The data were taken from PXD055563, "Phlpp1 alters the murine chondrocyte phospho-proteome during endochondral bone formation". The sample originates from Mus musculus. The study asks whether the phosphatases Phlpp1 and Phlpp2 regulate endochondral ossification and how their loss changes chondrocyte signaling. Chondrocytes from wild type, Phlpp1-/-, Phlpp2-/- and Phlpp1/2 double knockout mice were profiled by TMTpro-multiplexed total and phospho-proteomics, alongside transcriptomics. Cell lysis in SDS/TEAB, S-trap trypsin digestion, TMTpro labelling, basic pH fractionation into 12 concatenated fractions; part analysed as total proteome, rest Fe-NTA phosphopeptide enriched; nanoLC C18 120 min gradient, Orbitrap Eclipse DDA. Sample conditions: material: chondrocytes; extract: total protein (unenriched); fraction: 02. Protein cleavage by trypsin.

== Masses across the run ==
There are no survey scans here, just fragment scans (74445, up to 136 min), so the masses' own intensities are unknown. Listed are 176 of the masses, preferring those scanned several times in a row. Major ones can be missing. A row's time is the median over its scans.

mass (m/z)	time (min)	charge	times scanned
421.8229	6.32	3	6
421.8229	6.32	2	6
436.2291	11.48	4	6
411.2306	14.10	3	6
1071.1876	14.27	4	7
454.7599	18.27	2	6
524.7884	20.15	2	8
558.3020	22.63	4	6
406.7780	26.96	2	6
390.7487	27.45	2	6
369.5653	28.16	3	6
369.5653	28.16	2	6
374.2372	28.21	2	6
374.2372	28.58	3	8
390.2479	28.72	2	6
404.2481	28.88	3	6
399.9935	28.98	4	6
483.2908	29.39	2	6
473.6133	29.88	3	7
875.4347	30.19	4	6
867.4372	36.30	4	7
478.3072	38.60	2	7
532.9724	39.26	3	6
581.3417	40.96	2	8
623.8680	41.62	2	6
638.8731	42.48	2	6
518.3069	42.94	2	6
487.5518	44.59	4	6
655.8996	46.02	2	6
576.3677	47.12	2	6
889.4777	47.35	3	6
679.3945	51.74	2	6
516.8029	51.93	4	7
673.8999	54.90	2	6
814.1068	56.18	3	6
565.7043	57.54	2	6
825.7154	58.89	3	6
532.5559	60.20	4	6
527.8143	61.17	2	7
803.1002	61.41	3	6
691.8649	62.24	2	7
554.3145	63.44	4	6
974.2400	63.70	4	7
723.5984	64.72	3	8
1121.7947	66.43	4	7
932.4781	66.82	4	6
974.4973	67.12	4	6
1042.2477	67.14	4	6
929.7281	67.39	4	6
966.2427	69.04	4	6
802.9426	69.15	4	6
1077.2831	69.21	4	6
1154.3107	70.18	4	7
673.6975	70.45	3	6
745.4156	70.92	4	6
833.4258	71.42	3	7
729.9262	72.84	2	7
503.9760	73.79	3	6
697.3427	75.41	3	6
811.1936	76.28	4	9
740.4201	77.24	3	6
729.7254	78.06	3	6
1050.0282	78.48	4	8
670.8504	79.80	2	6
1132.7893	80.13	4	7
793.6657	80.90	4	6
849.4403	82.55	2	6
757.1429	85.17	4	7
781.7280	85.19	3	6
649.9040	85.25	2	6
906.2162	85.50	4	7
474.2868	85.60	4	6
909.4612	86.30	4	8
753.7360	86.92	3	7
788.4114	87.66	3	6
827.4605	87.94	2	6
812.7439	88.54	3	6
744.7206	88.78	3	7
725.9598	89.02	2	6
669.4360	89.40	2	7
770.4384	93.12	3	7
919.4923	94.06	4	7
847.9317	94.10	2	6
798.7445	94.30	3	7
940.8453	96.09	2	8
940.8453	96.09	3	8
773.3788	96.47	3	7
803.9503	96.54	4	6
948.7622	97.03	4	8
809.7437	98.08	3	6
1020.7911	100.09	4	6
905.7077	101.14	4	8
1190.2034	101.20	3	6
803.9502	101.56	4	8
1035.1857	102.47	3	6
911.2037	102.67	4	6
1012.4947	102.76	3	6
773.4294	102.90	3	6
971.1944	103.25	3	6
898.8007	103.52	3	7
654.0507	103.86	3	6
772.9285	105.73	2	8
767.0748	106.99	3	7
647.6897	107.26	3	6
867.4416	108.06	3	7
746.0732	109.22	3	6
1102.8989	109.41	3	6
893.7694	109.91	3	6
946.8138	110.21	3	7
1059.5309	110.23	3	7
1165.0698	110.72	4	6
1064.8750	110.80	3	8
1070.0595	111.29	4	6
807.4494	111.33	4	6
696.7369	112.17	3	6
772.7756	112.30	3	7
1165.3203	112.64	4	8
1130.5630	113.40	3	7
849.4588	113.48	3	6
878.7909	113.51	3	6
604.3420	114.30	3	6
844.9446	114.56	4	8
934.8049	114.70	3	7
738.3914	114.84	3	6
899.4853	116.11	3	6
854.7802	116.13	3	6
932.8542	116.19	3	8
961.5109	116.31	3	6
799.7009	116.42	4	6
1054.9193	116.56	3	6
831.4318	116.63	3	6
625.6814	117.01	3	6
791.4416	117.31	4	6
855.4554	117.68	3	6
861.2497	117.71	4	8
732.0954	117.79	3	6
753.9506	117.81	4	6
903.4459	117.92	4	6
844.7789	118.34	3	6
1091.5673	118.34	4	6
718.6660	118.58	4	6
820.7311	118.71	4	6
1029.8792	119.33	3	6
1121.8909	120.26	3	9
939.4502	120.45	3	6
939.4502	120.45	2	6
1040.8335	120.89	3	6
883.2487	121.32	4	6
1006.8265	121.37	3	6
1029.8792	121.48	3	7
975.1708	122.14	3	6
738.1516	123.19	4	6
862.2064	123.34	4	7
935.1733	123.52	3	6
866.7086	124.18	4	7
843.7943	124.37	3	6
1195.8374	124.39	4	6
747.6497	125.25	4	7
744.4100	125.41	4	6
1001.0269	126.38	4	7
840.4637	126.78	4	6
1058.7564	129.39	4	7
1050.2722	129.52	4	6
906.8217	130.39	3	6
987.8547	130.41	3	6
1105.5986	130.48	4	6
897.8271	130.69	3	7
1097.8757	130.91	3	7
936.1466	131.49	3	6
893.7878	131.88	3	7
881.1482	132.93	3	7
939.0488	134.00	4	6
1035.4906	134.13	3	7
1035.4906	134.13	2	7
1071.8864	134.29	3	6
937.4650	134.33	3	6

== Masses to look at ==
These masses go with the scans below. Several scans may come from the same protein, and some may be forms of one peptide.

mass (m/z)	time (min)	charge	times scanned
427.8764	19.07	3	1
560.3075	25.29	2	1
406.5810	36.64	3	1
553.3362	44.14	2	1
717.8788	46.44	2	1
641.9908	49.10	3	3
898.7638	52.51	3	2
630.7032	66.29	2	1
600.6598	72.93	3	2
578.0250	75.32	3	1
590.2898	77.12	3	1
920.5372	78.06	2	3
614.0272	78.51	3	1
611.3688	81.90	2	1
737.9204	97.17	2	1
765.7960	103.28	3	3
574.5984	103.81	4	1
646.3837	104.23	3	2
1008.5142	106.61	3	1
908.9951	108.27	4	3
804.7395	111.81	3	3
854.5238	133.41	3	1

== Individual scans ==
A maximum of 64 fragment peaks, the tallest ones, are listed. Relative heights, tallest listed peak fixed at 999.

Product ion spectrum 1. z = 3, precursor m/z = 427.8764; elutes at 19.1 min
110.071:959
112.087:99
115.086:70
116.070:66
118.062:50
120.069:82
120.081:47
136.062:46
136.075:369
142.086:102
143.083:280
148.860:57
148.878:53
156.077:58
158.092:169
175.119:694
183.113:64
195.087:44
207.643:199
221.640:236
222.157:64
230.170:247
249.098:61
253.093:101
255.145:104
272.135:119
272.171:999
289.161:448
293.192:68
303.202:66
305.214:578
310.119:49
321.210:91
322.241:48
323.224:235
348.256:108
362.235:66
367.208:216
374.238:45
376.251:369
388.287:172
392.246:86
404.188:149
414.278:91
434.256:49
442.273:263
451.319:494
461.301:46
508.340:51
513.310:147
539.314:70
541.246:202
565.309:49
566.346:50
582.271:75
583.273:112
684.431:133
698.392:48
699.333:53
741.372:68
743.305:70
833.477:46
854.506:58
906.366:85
Best candidate: (tmtpro)-AYSDHDNR (0.99)
Annotation: [(110.071, "Imm-H"), (175.119, "y(1)"), (305.214, "cleaved tag"), (289.161, "y(2)"), (136.075, "Imm-Y"), (376.251, "b(1)"), (541.246, "y(4)"), (158.092, "y(1)-NH3"), (404.188, "y(3)"), (272.135, "y(2)-NH3"), (348.256, "a(1)"), (112.087, "Imm-R-NH3"), (906.366, "y(7)"), (743.305, "y(6)"), (539.314, "b(2)"), (741.372, "b(4)")]

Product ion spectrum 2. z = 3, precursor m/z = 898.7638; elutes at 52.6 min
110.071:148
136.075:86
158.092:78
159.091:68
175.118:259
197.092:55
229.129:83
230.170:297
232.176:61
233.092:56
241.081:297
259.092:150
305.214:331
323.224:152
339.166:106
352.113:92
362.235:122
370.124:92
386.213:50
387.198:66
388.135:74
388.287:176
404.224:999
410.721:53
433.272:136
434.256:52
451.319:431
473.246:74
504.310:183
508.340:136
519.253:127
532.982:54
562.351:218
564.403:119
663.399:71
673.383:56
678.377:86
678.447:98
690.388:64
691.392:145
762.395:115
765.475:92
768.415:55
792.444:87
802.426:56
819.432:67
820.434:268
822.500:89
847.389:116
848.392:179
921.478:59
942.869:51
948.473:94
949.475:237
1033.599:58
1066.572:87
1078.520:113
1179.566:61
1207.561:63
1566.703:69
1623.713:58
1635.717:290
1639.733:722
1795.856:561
Best candidate: K(tmtpro)EEEEEEEEYDEGSNLK(tmtpro) (0.99)
Annotation: [(451.319, "y(1)"), (305.214, "cleaved tag"), (820.434, "b(4)"), (949.475, "b(5)"), (562.351, "b(2)"), (691.392, "b(3)"), (564.403, "y(2)"), (1078.520, "b(6)"), (678.447, "y(3)"), (370.124, "int. EEE-H2O"), (765.475, "y(4)"), (822.500, "y(5)"), (792.444, "a(4)"), (1066.572, "y(7)"), (136.075, "Imm-Y"), (388.135, "int. EEE"), (663.399, "a(3)"), (1207.561, "b(7)"), (1179.566, "a(7)"), (921.478, "a(5)"), (673.383, "b(3)-H2O"), (802.426, "b(4)-H2O"), (410.721, "b(4)^2")]

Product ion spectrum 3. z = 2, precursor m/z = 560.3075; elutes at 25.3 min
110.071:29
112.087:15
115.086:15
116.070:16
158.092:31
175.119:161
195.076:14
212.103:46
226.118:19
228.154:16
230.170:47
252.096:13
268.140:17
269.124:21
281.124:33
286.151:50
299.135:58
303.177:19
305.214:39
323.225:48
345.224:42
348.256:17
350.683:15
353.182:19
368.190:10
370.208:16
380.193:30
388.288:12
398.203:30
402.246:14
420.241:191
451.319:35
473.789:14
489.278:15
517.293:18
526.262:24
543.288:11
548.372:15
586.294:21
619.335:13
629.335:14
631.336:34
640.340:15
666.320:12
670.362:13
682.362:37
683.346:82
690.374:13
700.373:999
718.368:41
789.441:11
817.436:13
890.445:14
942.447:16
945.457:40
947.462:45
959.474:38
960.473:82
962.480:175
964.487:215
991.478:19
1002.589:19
Best candidate: (tmtpro)-DPNSVQR (0.99)
Annotation: [(700.373, "y(6)"), (420.241, "b(1)"), (175.119, "y(1)"), (683.346, "y(6)-NH3"), (299.135, "int. PNS"), (286.151, "y(2)-NH3"), (212.103, "int. PN"), (718.368, "b(4)"), (305.214, "cleaved tag"), (682.362, "y(6)-H2O"), (631.336, "b(3)"), (281.124, "int. PNS-H2O"), (158.092, "y(1)-NH3"), (398.203, "int. PNSV"), (526.262, "int. PNSVQ"), (586.294, "y(5)-NH3"), (303.177, "y(2)"), (517.293, "b(2)"), (489.278, "y(4)"), (112.087, "Imm-R-NH3"), (402.246, "y(3)"), (690.374, "a(4)"), (817.436, "b(5)"), (789.441, "a(5)")]

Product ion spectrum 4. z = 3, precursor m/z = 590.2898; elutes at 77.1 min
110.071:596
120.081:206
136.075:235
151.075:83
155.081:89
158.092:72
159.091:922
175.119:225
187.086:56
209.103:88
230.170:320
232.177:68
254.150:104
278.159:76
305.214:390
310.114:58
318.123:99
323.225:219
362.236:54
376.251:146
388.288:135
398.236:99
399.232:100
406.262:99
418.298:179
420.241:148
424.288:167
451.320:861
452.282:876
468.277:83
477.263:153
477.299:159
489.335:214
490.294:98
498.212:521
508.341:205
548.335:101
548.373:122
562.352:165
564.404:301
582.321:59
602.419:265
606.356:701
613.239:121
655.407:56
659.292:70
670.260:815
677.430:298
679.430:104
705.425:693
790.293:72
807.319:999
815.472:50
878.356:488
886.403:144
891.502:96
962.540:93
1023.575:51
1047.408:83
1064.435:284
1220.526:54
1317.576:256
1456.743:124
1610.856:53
Best candidate: (tmtpro)-FPGVWAHGDYC(cam)R (0.99)
Annotation: [(807.319, "y(6)"), (159.091, "Imm-W"), (452.282, "b(1)"), (670.260, "y(5)"), (606.356, "b(3)"), (705.425, "b(4)"), (110.071, "Imm-H"), (498.212, "y(3)"), (878.356, "y(7)"), (305.214, "cleaved tag"), (677.430, "a(4)"), (1064.435, "y(8)"), (1317.576, "y(11)"), (136.075, "Imm-Y"), (175.119, "y(1)"), (120.081, "Imm-F"), (424.288, "a(1)"), (613.239, "y(4)"), (254.150, "int. PGV"), (318.123, "y(2)-NH3"), (891.502, "b(5)"), (962.540, "b(6)"), (155.081, "int. PG"), (209.103, "int. AH"), (1047.408, "y(8)-NH3"), (158.092, "y(1)-NH3"), (790.293, "y(6)-NH3"), (659.292, "y(11)^2"), (310.114, "int. HGD"), (1220.526, "y(10)")]

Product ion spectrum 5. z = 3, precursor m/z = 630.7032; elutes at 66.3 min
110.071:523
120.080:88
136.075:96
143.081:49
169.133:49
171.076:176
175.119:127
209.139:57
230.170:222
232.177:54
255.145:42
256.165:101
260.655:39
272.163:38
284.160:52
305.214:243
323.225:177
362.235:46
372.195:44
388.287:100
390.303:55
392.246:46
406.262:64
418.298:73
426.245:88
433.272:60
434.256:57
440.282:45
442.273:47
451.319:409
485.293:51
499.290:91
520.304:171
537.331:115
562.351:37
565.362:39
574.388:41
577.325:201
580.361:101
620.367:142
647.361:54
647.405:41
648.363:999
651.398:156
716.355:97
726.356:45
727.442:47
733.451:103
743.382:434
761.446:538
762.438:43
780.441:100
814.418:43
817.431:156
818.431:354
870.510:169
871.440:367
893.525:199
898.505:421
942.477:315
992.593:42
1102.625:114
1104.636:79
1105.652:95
Best candidate: (tmtpro)-SQQLHVLEAEK(tmtpro) (0.99)
Annotation: [(648.363, "b(3)"), (761.446, "b(4)"), (110.071, "Imm-H"), (898.505, "b(5)"), (451.319, "y(1)"), (305.214, "cleaved tag"), (893.525, "y(5)"), (520.304, "b(2)"), (870.510, "a(5)"), (651.398, "y(3)"), (620.367, "a(3)"), (733.451, "a(4)"), (580.361, "y(2)"), (780.441, "y(4)"), (499.290, "b(6)^2"), (647.361, "b(9)-NH3^2"), (392.246, "b(1)"), (762.438, "y(4)-H2O"), (992.593, "y(6)"), (562.351, "y(2)-H2O")]

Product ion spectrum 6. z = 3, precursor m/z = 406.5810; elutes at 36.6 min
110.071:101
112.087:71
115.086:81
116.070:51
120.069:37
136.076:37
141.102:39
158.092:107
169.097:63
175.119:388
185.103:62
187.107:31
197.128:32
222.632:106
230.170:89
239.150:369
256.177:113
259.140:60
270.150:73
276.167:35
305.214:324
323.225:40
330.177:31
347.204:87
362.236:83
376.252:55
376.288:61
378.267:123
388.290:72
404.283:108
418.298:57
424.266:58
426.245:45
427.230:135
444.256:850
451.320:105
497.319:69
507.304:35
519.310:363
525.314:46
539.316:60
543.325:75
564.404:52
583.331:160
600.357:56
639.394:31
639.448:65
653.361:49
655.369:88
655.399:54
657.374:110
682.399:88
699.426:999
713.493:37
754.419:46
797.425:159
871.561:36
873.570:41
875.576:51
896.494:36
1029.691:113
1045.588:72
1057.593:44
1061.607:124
Best candidate: (tmtpro)-VDVRPATR (0.99)
Annotation: [(699.426, "y(6)"), (444.256, "y(4)"), (175.119, "y(1)"), (519.310, "b(2)"), (305.214, "cleaved tag"), (583.331, "y(5)-NH3"), (797.425, "y(7)-NH3"), (427.230, "y(4)-NH3"), (256.177, "int. VR"), (404.283, "b(1)"), (158.092, "y(1)-NH3"), (222.632, "y(4)^2"), (682.399, "y(6)-NH3"), (347.204, "y(3)"), (112.087, "Imm-R-NH3"), (169.097, "int. PA"), (376.288, "a(1)"), (259.140, "y(2)-NH3"), (424.266, "int. VRPA"), (600.357, "y(5)"), (426.245, "y(4)-H2O"), (141.102, "int. PA-CO"), (276.167, "y(2)"), (330.177, "y(3)-NH3")]

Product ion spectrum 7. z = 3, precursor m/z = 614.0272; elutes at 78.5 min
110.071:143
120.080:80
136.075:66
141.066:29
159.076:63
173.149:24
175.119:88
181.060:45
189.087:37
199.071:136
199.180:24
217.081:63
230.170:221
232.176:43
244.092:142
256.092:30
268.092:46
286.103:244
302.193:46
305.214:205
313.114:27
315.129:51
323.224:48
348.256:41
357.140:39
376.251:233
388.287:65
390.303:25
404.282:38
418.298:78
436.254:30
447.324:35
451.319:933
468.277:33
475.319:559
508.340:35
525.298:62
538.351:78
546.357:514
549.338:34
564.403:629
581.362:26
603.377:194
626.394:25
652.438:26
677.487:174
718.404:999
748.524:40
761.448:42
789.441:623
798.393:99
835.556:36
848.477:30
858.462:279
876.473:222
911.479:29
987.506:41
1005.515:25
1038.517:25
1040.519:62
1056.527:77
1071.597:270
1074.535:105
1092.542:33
Best candidate: (tmtpro)-AVAGDASESALLK(tmtpro) (0.99)
Annotation: [(718.404, "b(5)"), (451.319, "y(1)"), (564.403, "y(2)"), (789.441, "b(6)"), (475.319, "b(2)"), (546.357, "b(3)"), (858.462, "b(7)-H2O"), (376.251, "b(1)"), (876.473, "b(7)"), (305.214, "cleaved tag"), (603.377, "b(4)"), (677.487, "y(3)"), (244.092, "int. AGD"), (199.071, "int. SE-H2O"), (1074.535, "b(9)-H2O"), (159.076, "int. AS"), (217.081, "int. SE"), (315.129, "int. AGDA"), (761.448, "a(6)"), (348.256, "a(1)"), (987.506, "b(8)-H2O"), (748.524, "y(4)"), (189.087, "int. SE-CO"), (835.556, "y(5)"), (447.324, "a(2)"), (1092.542, "b(9)"), (848.477, "a(7)"), (141.066, "int. AS-H2O"), (1005.515, "b(8)")]

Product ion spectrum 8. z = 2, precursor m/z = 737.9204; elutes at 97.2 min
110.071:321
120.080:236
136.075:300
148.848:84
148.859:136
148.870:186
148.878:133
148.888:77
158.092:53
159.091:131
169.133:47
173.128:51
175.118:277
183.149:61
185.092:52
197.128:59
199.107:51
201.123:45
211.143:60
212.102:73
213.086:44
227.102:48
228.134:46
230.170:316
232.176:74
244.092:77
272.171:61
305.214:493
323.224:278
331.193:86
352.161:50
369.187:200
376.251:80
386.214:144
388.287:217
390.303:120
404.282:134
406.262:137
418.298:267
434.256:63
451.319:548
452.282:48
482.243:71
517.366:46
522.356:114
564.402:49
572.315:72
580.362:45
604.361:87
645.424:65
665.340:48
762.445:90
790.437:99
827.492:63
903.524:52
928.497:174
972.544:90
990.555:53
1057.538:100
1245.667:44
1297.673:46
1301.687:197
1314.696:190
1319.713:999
Best candidate: (tmtpro)-IEGWLSVPNR (0.99)
Annotation: [(305.214, "cleaved tag"), (175.118, "y(1)"), (418.298, "b(1)"), (369.187, "y(3)-NH3"), (928.497, "y(8)"), (386.214, "y(3)"), (159.091, "Imm-W"), (390.303, "a(1)"), (1057.538, "y(9)"), (790.437, "b(4)"), (762.445, "a(4)"), (972.544, "b(6)-H2O"), (604.361, "b(3)"), (572.315, "y(5)"), (158.092, "y(1)-NH3"), (990.555, "b(6)"), (903.524, "b(5)")]

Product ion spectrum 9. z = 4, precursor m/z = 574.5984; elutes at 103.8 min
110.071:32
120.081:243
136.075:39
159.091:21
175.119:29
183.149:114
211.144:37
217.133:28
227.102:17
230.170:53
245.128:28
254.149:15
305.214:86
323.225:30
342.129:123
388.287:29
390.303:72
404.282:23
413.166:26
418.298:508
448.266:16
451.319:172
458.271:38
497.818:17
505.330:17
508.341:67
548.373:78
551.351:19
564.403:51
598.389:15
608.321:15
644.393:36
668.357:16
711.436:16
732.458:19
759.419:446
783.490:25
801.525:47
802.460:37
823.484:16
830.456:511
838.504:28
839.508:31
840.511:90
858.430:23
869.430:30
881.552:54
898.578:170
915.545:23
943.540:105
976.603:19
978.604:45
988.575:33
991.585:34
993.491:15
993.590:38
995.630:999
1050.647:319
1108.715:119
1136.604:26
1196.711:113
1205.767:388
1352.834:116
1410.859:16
Best candidate: (tmtpro)-LPEDAIFPLPPPRPK(tmtpro) (0.99)
Annotation: [(995.630, "y(6)"), (830.456, "b(5)"), (418.298, "b(1)"), (759.419, "b(4)"), (1205.767, "y(8)"), (120.081, "Imm-F"), (451.319, "y(1)"), (898.578, "y(5)"), (342.129, "int. PED"), (1108.715, "y(7)"), (1352.834, "y(9)"), (183.149, "int. PL-CO"), (943.540, "b(6)"), (305.214, "cleaved tag"), (548.373, "y(2)"), (390.303, "a(1)"), (881.552, "y(5)-NH3"), (801.525, "y(4)"), (978.604, "y(6)-NH3"), (211.144, "int. PL"), (802.460, "a(5)"), (644.393, "b(3)"), (245.128, "int. FP"), (217.133, "int. FP-CO"), (413.166, "int. PEDA"), (915.545, "a(6)"), (227.102, "int. PE"), (448.266, "int. PPPR")]

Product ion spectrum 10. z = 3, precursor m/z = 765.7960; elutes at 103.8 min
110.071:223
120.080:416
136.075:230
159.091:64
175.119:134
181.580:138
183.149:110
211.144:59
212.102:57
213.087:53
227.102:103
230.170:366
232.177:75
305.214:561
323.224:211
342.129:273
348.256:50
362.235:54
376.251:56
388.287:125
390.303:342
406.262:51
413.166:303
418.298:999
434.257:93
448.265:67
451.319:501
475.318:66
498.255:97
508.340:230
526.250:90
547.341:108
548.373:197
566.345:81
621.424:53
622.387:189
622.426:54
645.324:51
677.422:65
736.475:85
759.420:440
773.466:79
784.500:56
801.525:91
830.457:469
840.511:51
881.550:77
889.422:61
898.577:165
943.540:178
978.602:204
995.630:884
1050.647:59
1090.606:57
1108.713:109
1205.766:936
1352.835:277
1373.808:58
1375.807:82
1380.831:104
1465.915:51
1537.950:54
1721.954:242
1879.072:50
The same neutral mass as scan 9, at another charge and at about the same time. Recurring here: that scan's y(1), y(2), y(4), y(5), y(6), y(7), y(8) and y(9).
Best candidate: (tmtpro)-LPEDAIFPLPPPRPK(tmtpro) (0.99)
Annotation: [(418.298, "b(1)"), (1205.766, "y(8)"), (995.630, "y(6)"), (305.214, "cleaved tag"), (451.319, "y(1)"), (830.457, "b(5)"), (759.420, "b(4)"), (120.080, "Imm-F"), (390.303, "a(1)"), (413.166, "int. PEDA"), (1352.835, "y(9)"), (342.129, "int. PED"), (978.602, "y(6)-NH3"), (548.373, "y(2)"), (943.540, "b(6)"), (898.577, "y(5)"), (183.149, "int. PL-CO"), (1108.713, "y(7)"), (227.102, "int. PE"), (801.525, "y(4)"), (526.250, "int. PEDAI"), (881.550, "y(5)-NH3"), (448.265, "int. PPPR"), (211.144, "int. PL"), (1090.606, "b(7)"), (784.500, "y(4)-NH3"), (1465.915, "y(10)")]

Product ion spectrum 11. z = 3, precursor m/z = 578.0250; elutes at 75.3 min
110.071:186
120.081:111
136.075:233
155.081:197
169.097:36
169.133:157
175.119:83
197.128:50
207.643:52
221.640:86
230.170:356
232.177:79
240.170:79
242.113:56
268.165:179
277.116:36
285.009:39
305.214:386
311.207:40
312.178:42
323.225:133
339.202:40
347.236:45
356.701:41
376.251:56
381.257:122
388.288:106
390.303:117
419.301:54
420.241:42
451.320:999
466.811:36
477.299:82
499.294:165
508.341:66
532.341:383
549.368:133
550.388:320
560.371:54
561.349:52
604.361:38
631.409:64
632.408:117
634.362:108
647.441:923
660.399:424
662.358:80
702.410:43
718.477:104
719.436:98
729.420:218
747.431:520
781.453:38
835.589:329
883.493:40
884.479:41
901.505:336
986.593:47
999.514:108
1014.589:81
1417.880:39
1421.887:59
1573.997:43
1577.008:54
Best candidate: (tmtpro)-LNQSPGLAPVK(tmtpro) (0.99)
Annotation: [(451.320, "y(1)"), (647.441, "y(3)"), (747.431, "b(4)"), (660.399, "b(3)"), (305.214, "cleaved tag"), (532.341, "b(2)"), (901.505, "b(6)"), (550.388, "y(2)"), (729.420, "b(4)-H2O"), (155.081, "int. PG"), (268.165, "int. PGL"), (169.133, "int. PV-CO"), (390.303, "a(1)"), (632.408, "a(3)"), (718.477, "y(4)"), (719.436, "a(4)"), (1014.589, "b(7)"), (242.113, "int. SPG"), (197.128, "int. PV"), (986.593, "a(7)"), (884.479, "b(6)-NH3"), (339.202, "int. PGLA"), (883.493, "b(6)-H2O"), (169.097, "int. AP")]

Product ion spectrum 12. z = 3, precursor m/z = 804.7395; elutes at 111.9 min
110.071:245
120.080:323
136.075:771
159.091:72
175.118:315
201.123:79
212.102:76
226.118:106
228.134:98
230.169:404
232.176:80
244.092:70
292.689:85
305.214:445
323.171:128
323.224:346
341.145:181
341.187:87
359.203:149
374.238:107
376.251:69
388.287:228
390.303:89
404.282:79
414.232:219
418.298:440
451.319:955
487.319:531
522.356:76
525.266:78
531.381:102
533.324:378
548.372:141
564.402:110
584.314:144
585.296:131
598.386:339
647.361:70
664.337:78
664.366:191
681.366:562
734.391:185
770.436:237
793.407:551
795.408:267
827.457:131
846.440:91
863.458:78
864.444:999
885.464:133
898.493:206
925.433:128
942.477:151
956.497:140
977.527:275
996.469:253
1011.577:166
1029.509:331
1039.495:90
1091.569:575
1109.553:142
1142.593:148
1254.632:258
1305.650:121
Best candidate: (tmtpro)-LN(deam)MEAINYMAADGDFK(tmtpro) (0.99)
Annotation: [(864.444, "b(5)"), (451.319, "y(1)"), (136.075, "Imm-Y"), (1091.569, "b(7)"), (793.407, "b(4)"), (305.214, "cleaved tag"), (418.298, "b(1)"), (533.324, "b(2)"), (598.386, "y(2)"), (120.080, "Imm-F"), (977.527, "b(6)"), (1254.632, "b(8)"), (770.436, "y(4)"), (664.366, "b(3)"), (956.497, "y(6)"), (885.464, "y(5)"), (228.134, "int. IN"), (846.440, "b(5)-H2O"), (390.303, "a(1)"), (244.092, "int. ADG")]

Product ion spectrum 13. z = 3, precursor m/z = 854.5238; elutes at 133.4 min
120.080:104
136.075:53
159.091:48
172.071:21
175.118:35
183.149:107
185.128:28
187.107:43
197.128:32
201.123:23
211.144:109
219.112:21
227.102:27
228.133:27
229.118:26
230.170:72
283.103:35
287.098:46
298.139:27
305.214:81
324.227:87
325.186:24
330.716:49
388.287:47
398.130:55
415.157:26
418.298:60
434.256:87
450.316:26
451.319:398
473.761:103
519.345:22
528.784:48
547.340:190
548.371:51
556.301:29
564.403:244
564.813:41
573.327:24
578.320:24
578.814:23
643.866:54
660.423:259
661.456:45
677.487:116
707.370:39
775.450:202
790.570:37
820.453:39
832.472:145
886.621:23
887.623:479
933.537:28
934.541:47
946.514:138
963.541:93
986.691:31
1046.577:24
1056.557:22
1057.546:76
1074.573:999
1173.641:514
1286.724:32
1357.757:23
Best candidate: (tmtpro)-ELLDGNQVLAAFVPLLLK(tmtpro) (0.99)
Annotation: [(1074.573, "b(7)"), (1173.641, "b(8)"), (887.623, "y(5)"), (451.319, "y(1)"), (660.423, "b(3)"), (564.403, "y(2)"), (775.450, "b(4)"), (547.340, "b(2)"), (832.472, "b(5)"), (946.514, "b(6)"), (677.487, "y(3)"), (211.144, "int. PL"), (183.149, "int. PL-CO"), (120.080, "Imm-F"), (324.227, "int. PLL"), (434.256, "b(1)"), (305.214, "cleaved tag"), (1057.546, "b(7)-NH3"), (287.098, "int. DGN"), (790.570, "y(4)"), (1286.724, "b(9)"), (197.128, "int. VP"), (986.691, "y(6)"), (185.128, "int. LA"), (228.133, "int. QV"), (415.157, "int. DGNQ"), (229.118, "int. LD"), (1046.577, "a(7)"), (201.123, "int. LD-CO"), (1357.757, "b(10)"), (1056.557, "b(7)-H2O"), (519.345, "a(2)"), (172.071, "int. GN"), (219.112, "int. AF")]

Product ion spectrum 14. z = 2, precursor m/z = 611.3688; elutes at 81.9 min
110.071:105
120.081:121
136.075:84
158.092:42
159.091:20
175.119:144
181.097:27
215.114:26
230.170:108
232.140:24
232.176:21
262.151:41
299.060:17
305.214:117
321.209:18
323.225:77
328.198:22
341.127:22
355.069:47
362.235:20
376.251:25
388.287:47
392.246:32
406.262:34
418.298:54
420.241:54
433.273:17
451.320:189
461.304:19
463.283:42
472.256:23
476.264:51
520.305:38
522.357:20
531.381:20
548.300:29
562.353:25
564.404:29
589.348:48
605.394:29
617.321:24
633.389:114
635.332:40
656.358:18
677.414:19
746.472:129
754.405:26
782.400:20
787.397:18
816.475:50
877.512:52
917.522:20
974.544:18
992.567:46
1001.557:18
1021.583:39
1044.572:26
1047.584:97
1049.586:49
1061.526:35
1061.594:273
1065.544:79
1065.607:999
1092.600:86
Best candidate: (tmtpro)-TGGIIMLGR (0.99)
Annotation: [(175.119, "y(1)"), (746.472, "b(5)"), (305.214, "cleaved tag"), (633.389, "b(4)"), (877.512, "b(6)"), (476.264, "y(4)"), (816.475, "y(8)"), (589.348, "y(5)"), (463.283, "b(2)"), (158.092, "y(1)-NH3"), (520.305, "b(3)"), (406.262, "b(1)"), (605.394, "a(4)"), (215.114, "y(2)-NH3"), (232.140, "y(2)"), (328.198, "y(3)-NH3")]

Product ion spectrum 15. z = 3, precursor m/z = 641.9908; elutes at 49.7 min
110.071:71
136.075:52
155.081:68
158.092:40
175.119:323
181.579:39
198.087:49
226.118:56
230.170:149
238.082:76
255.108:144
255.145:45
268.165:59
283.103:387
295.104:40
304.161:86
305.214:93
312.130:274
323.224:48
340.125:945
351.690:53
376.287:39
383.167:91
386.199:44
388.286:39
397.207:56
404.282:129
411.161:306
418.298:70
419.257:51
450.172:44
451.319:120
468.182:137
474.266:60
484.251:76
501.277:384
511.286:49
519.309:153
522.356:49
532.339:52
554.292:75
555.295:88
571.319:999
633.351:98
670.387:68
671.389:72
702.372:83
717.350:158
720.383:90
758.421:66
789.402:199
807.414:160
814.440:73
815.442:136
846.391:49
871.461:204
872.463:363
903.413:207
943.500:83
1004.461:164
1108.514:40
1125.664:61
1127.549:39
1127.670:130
Best candidate: (tmtpro)-VDNSSLTGESEPQTR (0.99)
Annotation: [(501.277, "y(4)"), (175.119, "y(1)"), (903.413, "y(8)"), (789.402, "b(5)-H2O"), (1004.461, "y(9)"), (807.414, "b(5)"), (717.350, "y(6)"), (519.309, "b(2)"), (404.282, "b(1)"), (633.351, "b(3)"), (305.214, "cleaved tag"), (720.383, "b(4)"), (702.372, "b(4)-H2O"), (484.251, "y(4)-NH3"), (846.391, "y(7)"), (158.092, "y(1)-NH3"), (376.287, "a(1)")]

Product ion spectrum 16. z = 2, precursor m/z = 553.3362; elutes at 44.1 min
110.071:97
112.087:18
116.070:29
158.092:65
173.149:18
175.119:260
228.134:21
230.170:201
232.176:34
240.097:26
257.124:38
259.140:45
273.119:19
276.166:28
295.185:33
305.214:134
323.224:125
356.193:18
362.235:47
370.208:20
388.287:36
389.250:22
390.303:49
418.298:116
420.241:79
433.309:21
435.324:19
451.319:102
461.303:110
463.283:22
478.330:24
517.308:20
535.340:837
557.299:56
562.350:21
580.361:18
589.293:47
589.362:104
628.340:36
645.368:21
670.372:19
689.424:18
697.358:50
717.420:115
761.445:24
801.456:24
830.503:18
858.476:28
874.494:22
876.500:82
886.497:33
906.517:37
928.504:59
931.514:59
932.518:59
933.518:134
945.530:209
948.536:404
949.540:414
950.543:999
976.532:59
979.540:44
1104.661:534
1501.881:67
Best candidate: (tmtpro)-GVQQLTR (0.90)
Annotation: [(175.119, "y(1)"), (305.214, "cleaved tag"), (717.420, "b(4)"), (461.303, "b(2)"), (589.362, "b(3)"), (158.092, "y(1)-NH3"), (362.235, "b(1)"), (259.140, "y(2)-NH3"), (628.340, "y(5)-NH3"), (276.166, "y(2)"), (389.250, "y(3)"), (433.309, "a(2)"), (645.368, "y(5)"), (517.308, "y(4)"), (112.087, "Imm-R-NH3"), (830.503, "b(5)"), (689.424, "a(4)")]

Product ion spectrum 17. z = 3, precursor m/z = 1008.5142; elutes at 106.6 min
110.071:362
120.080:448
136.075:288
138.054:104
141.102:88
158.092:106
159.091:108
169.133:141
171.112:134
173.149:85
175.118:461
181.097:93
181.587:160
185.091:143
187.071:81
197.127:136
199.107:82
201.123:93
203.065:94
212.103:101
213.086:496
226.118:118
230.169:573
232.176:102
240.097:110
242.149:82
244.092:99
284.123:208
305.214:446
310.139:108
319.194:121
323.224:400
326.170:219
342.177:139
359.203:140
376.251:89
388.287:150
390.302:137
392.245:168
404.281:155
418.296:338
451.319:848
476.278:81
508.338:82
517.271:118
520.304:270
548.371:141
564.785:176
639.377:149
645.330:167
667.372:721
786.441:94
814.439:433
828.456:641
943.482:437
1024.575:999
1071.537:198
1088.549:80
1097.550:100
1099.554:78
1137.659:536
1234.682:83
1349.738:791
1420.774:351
Best candidate: (tmtpro)-SQFFEQGSSDSVAPDLPVPTLSAPSR (0.99)
Annotation: [(1024.575, "y(10)"), (1349.738, "y(13)"), (667.372, "b(3)"), (828.456, "y(8)"), (1137.659, "y(11)"), (213.086, "int. PD"), (175.118, "y(1)"), (120.080, "Imm-F"), (305.214, "cleaved tag"), (943.482, "b(5)"), (814.439, "b(4)"), (1420.774, "y(14)"), (520.304, "b(2)"), (326.170, "int. PDL"), (284.123, "int. APD"), (1071.537, "b(6)"), (392.245, "b(1)"), (639.377, "a(3)"), (185.091, "int. PS"), (169.133, "int. PV-CO"), (359.203, "y(3)"), (342.177, "y(3)-NH3"), (197.127, "int. PV"), (171.112, "int. VA"), (517.271, "y(5)"), (158.092, "y(1)-NH3"), (203.065, "int. SD"), (786.441, "a(4)"), (201.123, "int. LS"), (181.097, "int. PT-H2O"), (1234.682, "y(12)-H2O"), (199.107, "int. PT")]

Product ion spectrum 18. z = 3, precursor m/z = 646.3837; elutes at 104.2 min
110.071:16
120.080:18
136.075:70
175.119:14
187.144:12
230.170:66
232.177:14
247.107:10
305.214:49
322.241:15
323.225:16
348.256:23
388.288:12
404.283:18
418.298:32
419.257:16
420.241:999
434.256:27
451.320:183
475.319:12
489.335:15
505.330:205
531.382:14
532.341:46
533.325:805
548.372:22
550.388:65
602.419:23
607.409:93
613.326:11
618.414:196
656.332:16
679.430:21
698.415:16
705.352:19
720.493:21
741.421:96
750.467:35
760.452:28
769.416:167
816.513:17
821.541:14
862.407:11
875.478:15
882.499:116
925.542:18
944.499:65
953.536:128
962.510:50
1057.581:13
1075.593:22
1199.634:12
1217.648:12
Best candidate: unknown

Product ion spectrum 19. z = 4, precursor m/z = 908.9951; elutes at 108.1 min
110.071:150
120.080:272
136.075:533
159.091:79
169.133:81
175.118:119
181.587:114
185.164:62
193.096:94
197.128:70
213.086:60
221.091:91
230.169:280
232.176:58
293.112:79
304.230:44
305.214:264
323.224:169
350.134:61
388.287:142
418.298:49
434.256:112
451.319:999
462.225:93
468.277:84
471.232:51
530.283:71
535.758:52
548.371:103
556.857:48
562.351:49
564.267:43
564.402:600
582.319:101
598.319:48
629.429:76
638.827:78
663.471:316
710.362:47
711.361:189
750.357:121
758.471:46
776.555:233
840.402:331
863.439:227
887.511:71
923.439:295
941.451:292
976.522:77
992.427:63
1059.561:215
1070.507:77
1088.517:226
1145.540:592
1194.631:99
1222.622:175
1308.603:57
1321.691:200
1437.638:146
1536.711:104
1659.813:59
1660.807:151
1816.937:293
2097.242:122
Best candidate: (tmtpro)-YNEETFGYEVPVK(tmtpro)EEGDYVLVLK(tmtpro) (0.99)
Annotation: [(451.319, "y(1)"), (564.402, "y(2)"), (1145.540, "b(7)"), (136.075, "Imm-Y"), (840.402, "b(4)"), (663.471, "y(3)"), (923.439, "b(5)-H2O"), (941.451, "b(5)"), (120.080, "Imm-F"), (305.214, "cleaved tag"), (776.555, "y(4)"), (1088.517, "b(6)"), (711.361, "b(3)"), (1437.638, "b(9)"), (2097.242, "y(13)"), (1536.711, "b(10)"), (582.319, "b(2)"), (193.096, "int. GY-CO"), (221.091, "int. GY"), (468.277, "b(1)"), (169.133, "int. VP-CO"), (293.112, "int. YE"), (1070.507, "b(6)-H2O"), (629.429, "int. PVK(tmtpro)"), (887.511, "int. PVK(tmtpro)EE"), (197.128, "int. VP"), (350.134, "int. GYE"), (1308.603, "b(8)"), (562.351, "int. K(tmtpro)E"), (758.471, "int. PVK(tmtpro)E")]

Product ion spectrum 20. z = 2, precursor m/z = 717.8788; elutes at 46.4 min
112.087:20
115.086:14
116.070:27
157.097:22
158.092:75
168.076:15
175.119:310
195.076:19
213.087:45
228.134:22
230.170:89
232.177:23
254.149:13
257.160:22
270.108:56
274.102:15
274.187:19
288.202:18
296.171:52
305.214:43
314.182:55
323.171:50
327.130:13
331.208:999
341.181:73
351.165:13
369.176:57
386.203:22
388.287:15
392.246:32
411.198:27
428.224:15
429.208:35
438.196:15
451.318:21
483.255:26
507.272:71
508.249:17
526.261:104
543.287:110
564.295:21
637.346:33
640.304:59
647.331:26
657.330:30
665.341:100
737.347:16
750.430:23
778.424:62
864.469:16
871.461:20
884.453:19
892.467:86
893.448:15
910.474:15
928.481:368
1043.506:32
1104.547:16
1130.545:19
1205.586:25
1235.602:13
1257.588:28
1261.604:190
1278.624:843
Best candidate: (tmtpro)-SDGTLNPN(deam)GVR (0.99)
Annotation: [(331.208, "y(3)"), (928.481, "y(9)"), (175.119, "y(1)"), (543.287, "y(5)"), (526.261, "y(5)-NH3"), (665.341, "b(4)"), (892.467, "b(6)"), (158.092, "y(1)-NH3"), (507.272, "b(2)"), (778.424, "b(5)"), (640.304, "y(6)-NH3"), (369.176, "int. PN(deam)GV"), (270.108, "int. PN(deam)G"), (314.182, "y(3)-NH3"), (213.087, "int. PN(deam)"), (305.214, "cleaved tag"), (429.208, "y(4)-NH3"), (637.346, "a(4)"), (1043.506, "y(10)"), (392.246, "b(1)"), (657.330, "y(6)"), (647.331, "b(4)-H2O"), (750.430, "a(5)"), (386.203, "int. GTLN"), (228.134, "int. LN"), (257.160, "y(2)-NH3"), (157.097, "int. GV"), (564.295, "b(3)"), (112.087, "Imm-R-NH3"), (871.461, "y(8)"), (274.187, "y(2)"), (864.469, "a(6)"), (1104.547, "b(8)"), (274.102, "int. DGT"), (910.474, "y(9)-H2O"), (428.224, "y(4)-H2O"), (327.130, "int. NPN(deam)")]

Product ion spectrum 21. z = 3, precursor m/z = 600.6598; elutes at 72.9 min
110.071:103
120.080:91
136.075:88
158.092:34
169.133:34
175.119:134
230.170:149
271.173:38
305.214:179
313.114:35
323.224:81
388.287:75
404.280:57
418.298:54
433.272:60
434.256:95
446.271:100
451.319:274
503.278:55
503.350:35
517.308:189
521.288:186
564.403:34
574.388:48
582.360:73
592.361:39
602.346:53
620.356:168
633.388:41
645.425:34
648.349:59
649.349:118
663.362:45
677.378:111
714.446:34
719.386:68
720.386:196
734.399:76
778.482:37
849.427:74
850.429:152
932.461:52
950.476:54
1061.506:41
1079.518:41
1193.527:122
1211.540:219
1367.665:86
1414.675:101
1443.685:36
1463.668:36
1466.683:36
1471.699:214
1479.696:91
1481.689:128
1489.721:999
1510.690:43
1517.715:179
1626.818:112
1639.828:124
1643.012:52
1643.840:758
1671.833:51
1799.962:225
Best candidate: (tmtpro)-QTESTSFLEK(tmtpro) with a sodium ion in place of a proton (+21.982 Da) (unlocalised) (0.30) or (tmtpro)-ESAAARGPLC(cam)NPPR (0.15) or something else (0.55)
Annotation (best match): [(451.319, "y(1)"), (1799.962, "precursor"), (305.214, "cleaved tag"), (120.080, "Imm-F"), (433.272, "b(1)"), (602.346, "y(2)"), (663.362, "b(3)")]

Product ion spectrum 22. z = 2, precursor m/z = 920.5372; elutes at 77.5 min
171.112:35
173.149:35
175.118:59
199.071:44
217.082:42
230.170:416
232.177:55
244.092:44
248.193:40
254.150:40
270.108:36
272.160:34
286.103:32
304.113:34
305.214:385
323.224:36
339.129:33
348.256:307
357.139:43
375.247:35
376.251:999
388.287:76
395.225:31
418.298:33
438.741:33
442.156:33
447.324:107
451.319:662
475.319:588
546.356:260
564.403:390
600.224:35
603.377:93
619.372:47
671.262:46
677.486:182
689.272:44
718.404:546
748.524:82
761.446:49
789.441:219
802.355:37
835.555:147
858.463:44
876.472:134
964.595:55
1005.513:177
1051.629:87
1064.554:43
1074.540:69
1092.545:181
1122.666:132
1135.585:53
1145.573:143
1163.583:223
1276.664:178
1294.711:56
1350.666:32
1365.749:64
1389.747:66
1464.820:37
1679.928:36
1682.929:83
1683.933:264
The same neutral mass as scan 7, at another charge. The peaks in common include scan 7's b(7), b(8), b(9), y(1), y(2), y(3), y(4) and y(5).
Best candidate: (tmtpro)-AVAGDASESALLK(tmtpro) (0.99)
Annotation: [(376.251, "b(1)"), (451.319, "y(1)"), (475.319, "b(2)"), (718.404, "b(5)"), (564.403, "y(2)"), (305.214, "cleaved tag"), (348.256, "a(1)"), (546.356, "b(3)"), (1163.583, "b(10)"), (789.441, "b(6)"), (677.486, "y(3)"), (1092.545, "b(9)"), (1276.664, "b(11)"), (1005.513, "b(8)"), (835.555, "y(5)"), (1145.573, "b(10)-H2O"), (876.472, "b(7)"), (1122.666, "y(8)"), (447.324, "a(2)"), (603.377, "b(4)"), (1051.629, "y(7)"), (748.524, "y(4)"), (1074.540, "b(9)-H2O"), (1389.747, "b(12)"), (1365.749, "y(11)"), (1294.711, "y(10)"), (964.595, "y(6)"), (1135.585, "a(10)"), (761.446, "a(6)"), (244.092, "int. AGD"), (199.071, "int. SE-H2O"), (858.463, "b(7)-H2O"), (1064.554, "a(9)"), (217.082, "int. SE"), (254.150, "int. SAL-H2O"), (1464.820, "y(12)"), (171.112, "int. VA"), (272.160, "int. SAL"), (304.113, "int. SES"), (286.103, "int. SES-H2O")]

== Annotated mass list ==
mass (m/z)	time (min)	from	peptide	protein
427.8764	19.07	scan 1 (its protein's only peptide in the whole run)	(tmtpro)-AYSDHDNR	Ccdc9 (rests on one peptide)
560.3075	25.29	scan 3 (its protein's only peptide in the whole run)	(tmtpro)-DPNSVQR	Tdrd3 (rests on one peptide)
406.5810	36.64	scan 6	(tmtpro)-VDVRPATR	Cpsf7
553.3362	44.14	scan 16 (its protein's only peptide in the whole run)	(tmtpro)-GVQQLTR	Scyl2 (rests on one peptide)
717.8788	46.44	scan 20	(tmtpro)-SDGTLNPN(deam)GVR	Aacs
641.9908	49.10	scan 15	(tmtpro)-VDNSSLTGESEPQTR	Atp1a1 (or a close relative)
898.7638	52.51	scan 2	K(tmtpro)EEEEEEEEYDEGSNLK(tmtpro)	Mlec
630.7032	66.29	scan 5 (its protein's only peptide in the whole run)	(tmtpro)-SQQLHVLEAEK(tmtpro)	Pde4dip (rests on one peptide)
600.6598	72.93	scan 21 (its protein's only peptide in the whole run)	(tmtpro)-QTESTSFLEK(tmtpro) with a sodium ion in place of a proton (+21.982 Da); the site is not settled (only a guess)	Psma6, if the peptide is right (rests on one peptide)
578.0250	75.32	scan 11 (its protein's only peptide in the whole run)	(tmtpro)-LNQSPGLAPVK(tmtpro)	Adnp (rests on one peptide)
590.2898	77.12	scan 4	(tmtpro)-FPGVWAHGDYC(cam)R	Aacs
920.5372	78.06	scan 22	(tmtpro)-AVAGDASESALLK(tmtpro)	Atp1a1
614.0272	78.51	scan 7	(tmtpro)-AVAGDASESALLK(tmtpro)	Atp1a1
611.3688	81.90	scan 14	(tmtpro)-TGGIIMLGR	Aacs
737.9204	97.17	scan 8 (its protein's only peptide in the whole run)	(tmtpro)-IEGWLSVPNR	Rock1 (rests on one peptide)
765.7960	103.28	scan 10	(tmtpro)-LPEDAIFPLPPPRPK(tmtpro)	Gga1
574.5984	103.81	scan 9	(tmtpro)-LPEDAIFPLPPPRPK(tmtpro)	Gga1
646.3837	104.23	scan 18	unlabelled	-
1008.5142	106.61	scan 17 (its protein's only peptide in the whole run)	(tmtpro)-SQFFEQGSSDSVAPDLPVPTLSAPSR	Lmo7 (rests on one peptide)
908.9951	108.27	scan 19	(tmtpro)-YNEETFGYEVPVK(tmtpro)EEGDYVLVLK(tmtpro)	Mlec
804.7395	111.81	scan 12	(tmtpro)-LN(deam)MEAINYMAADGDFK(tmtpro)	Lgals1
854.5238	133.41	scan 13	(tmtpro)-ELLDGNQVLAAFVPLLLK(tmtpro)	Ncapd2

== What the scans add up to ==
- Scans 2 and 19: 2 peptides of Malectin (Mlec, Q6ZQI3). These scans cover residues 103-125 and 229-245 of its 291 residues.
- Scans 4, 14 and 20: 3 peptides of Acetoacetyl-CoA synthetase (Aacs, Q9D2R0). These scans cover residues 515-526 and 531-550 of its 672 residues.
- Scans 7, 15 and 22: 2 peptides of Sodium/potassium-transporting ATPase subunit alpha-1 (Atp1a1, Q8VDN2). These scans cover residues 213-227 and 446-458 of its 1023 residues. 1 of the peptides could also come from a close relative.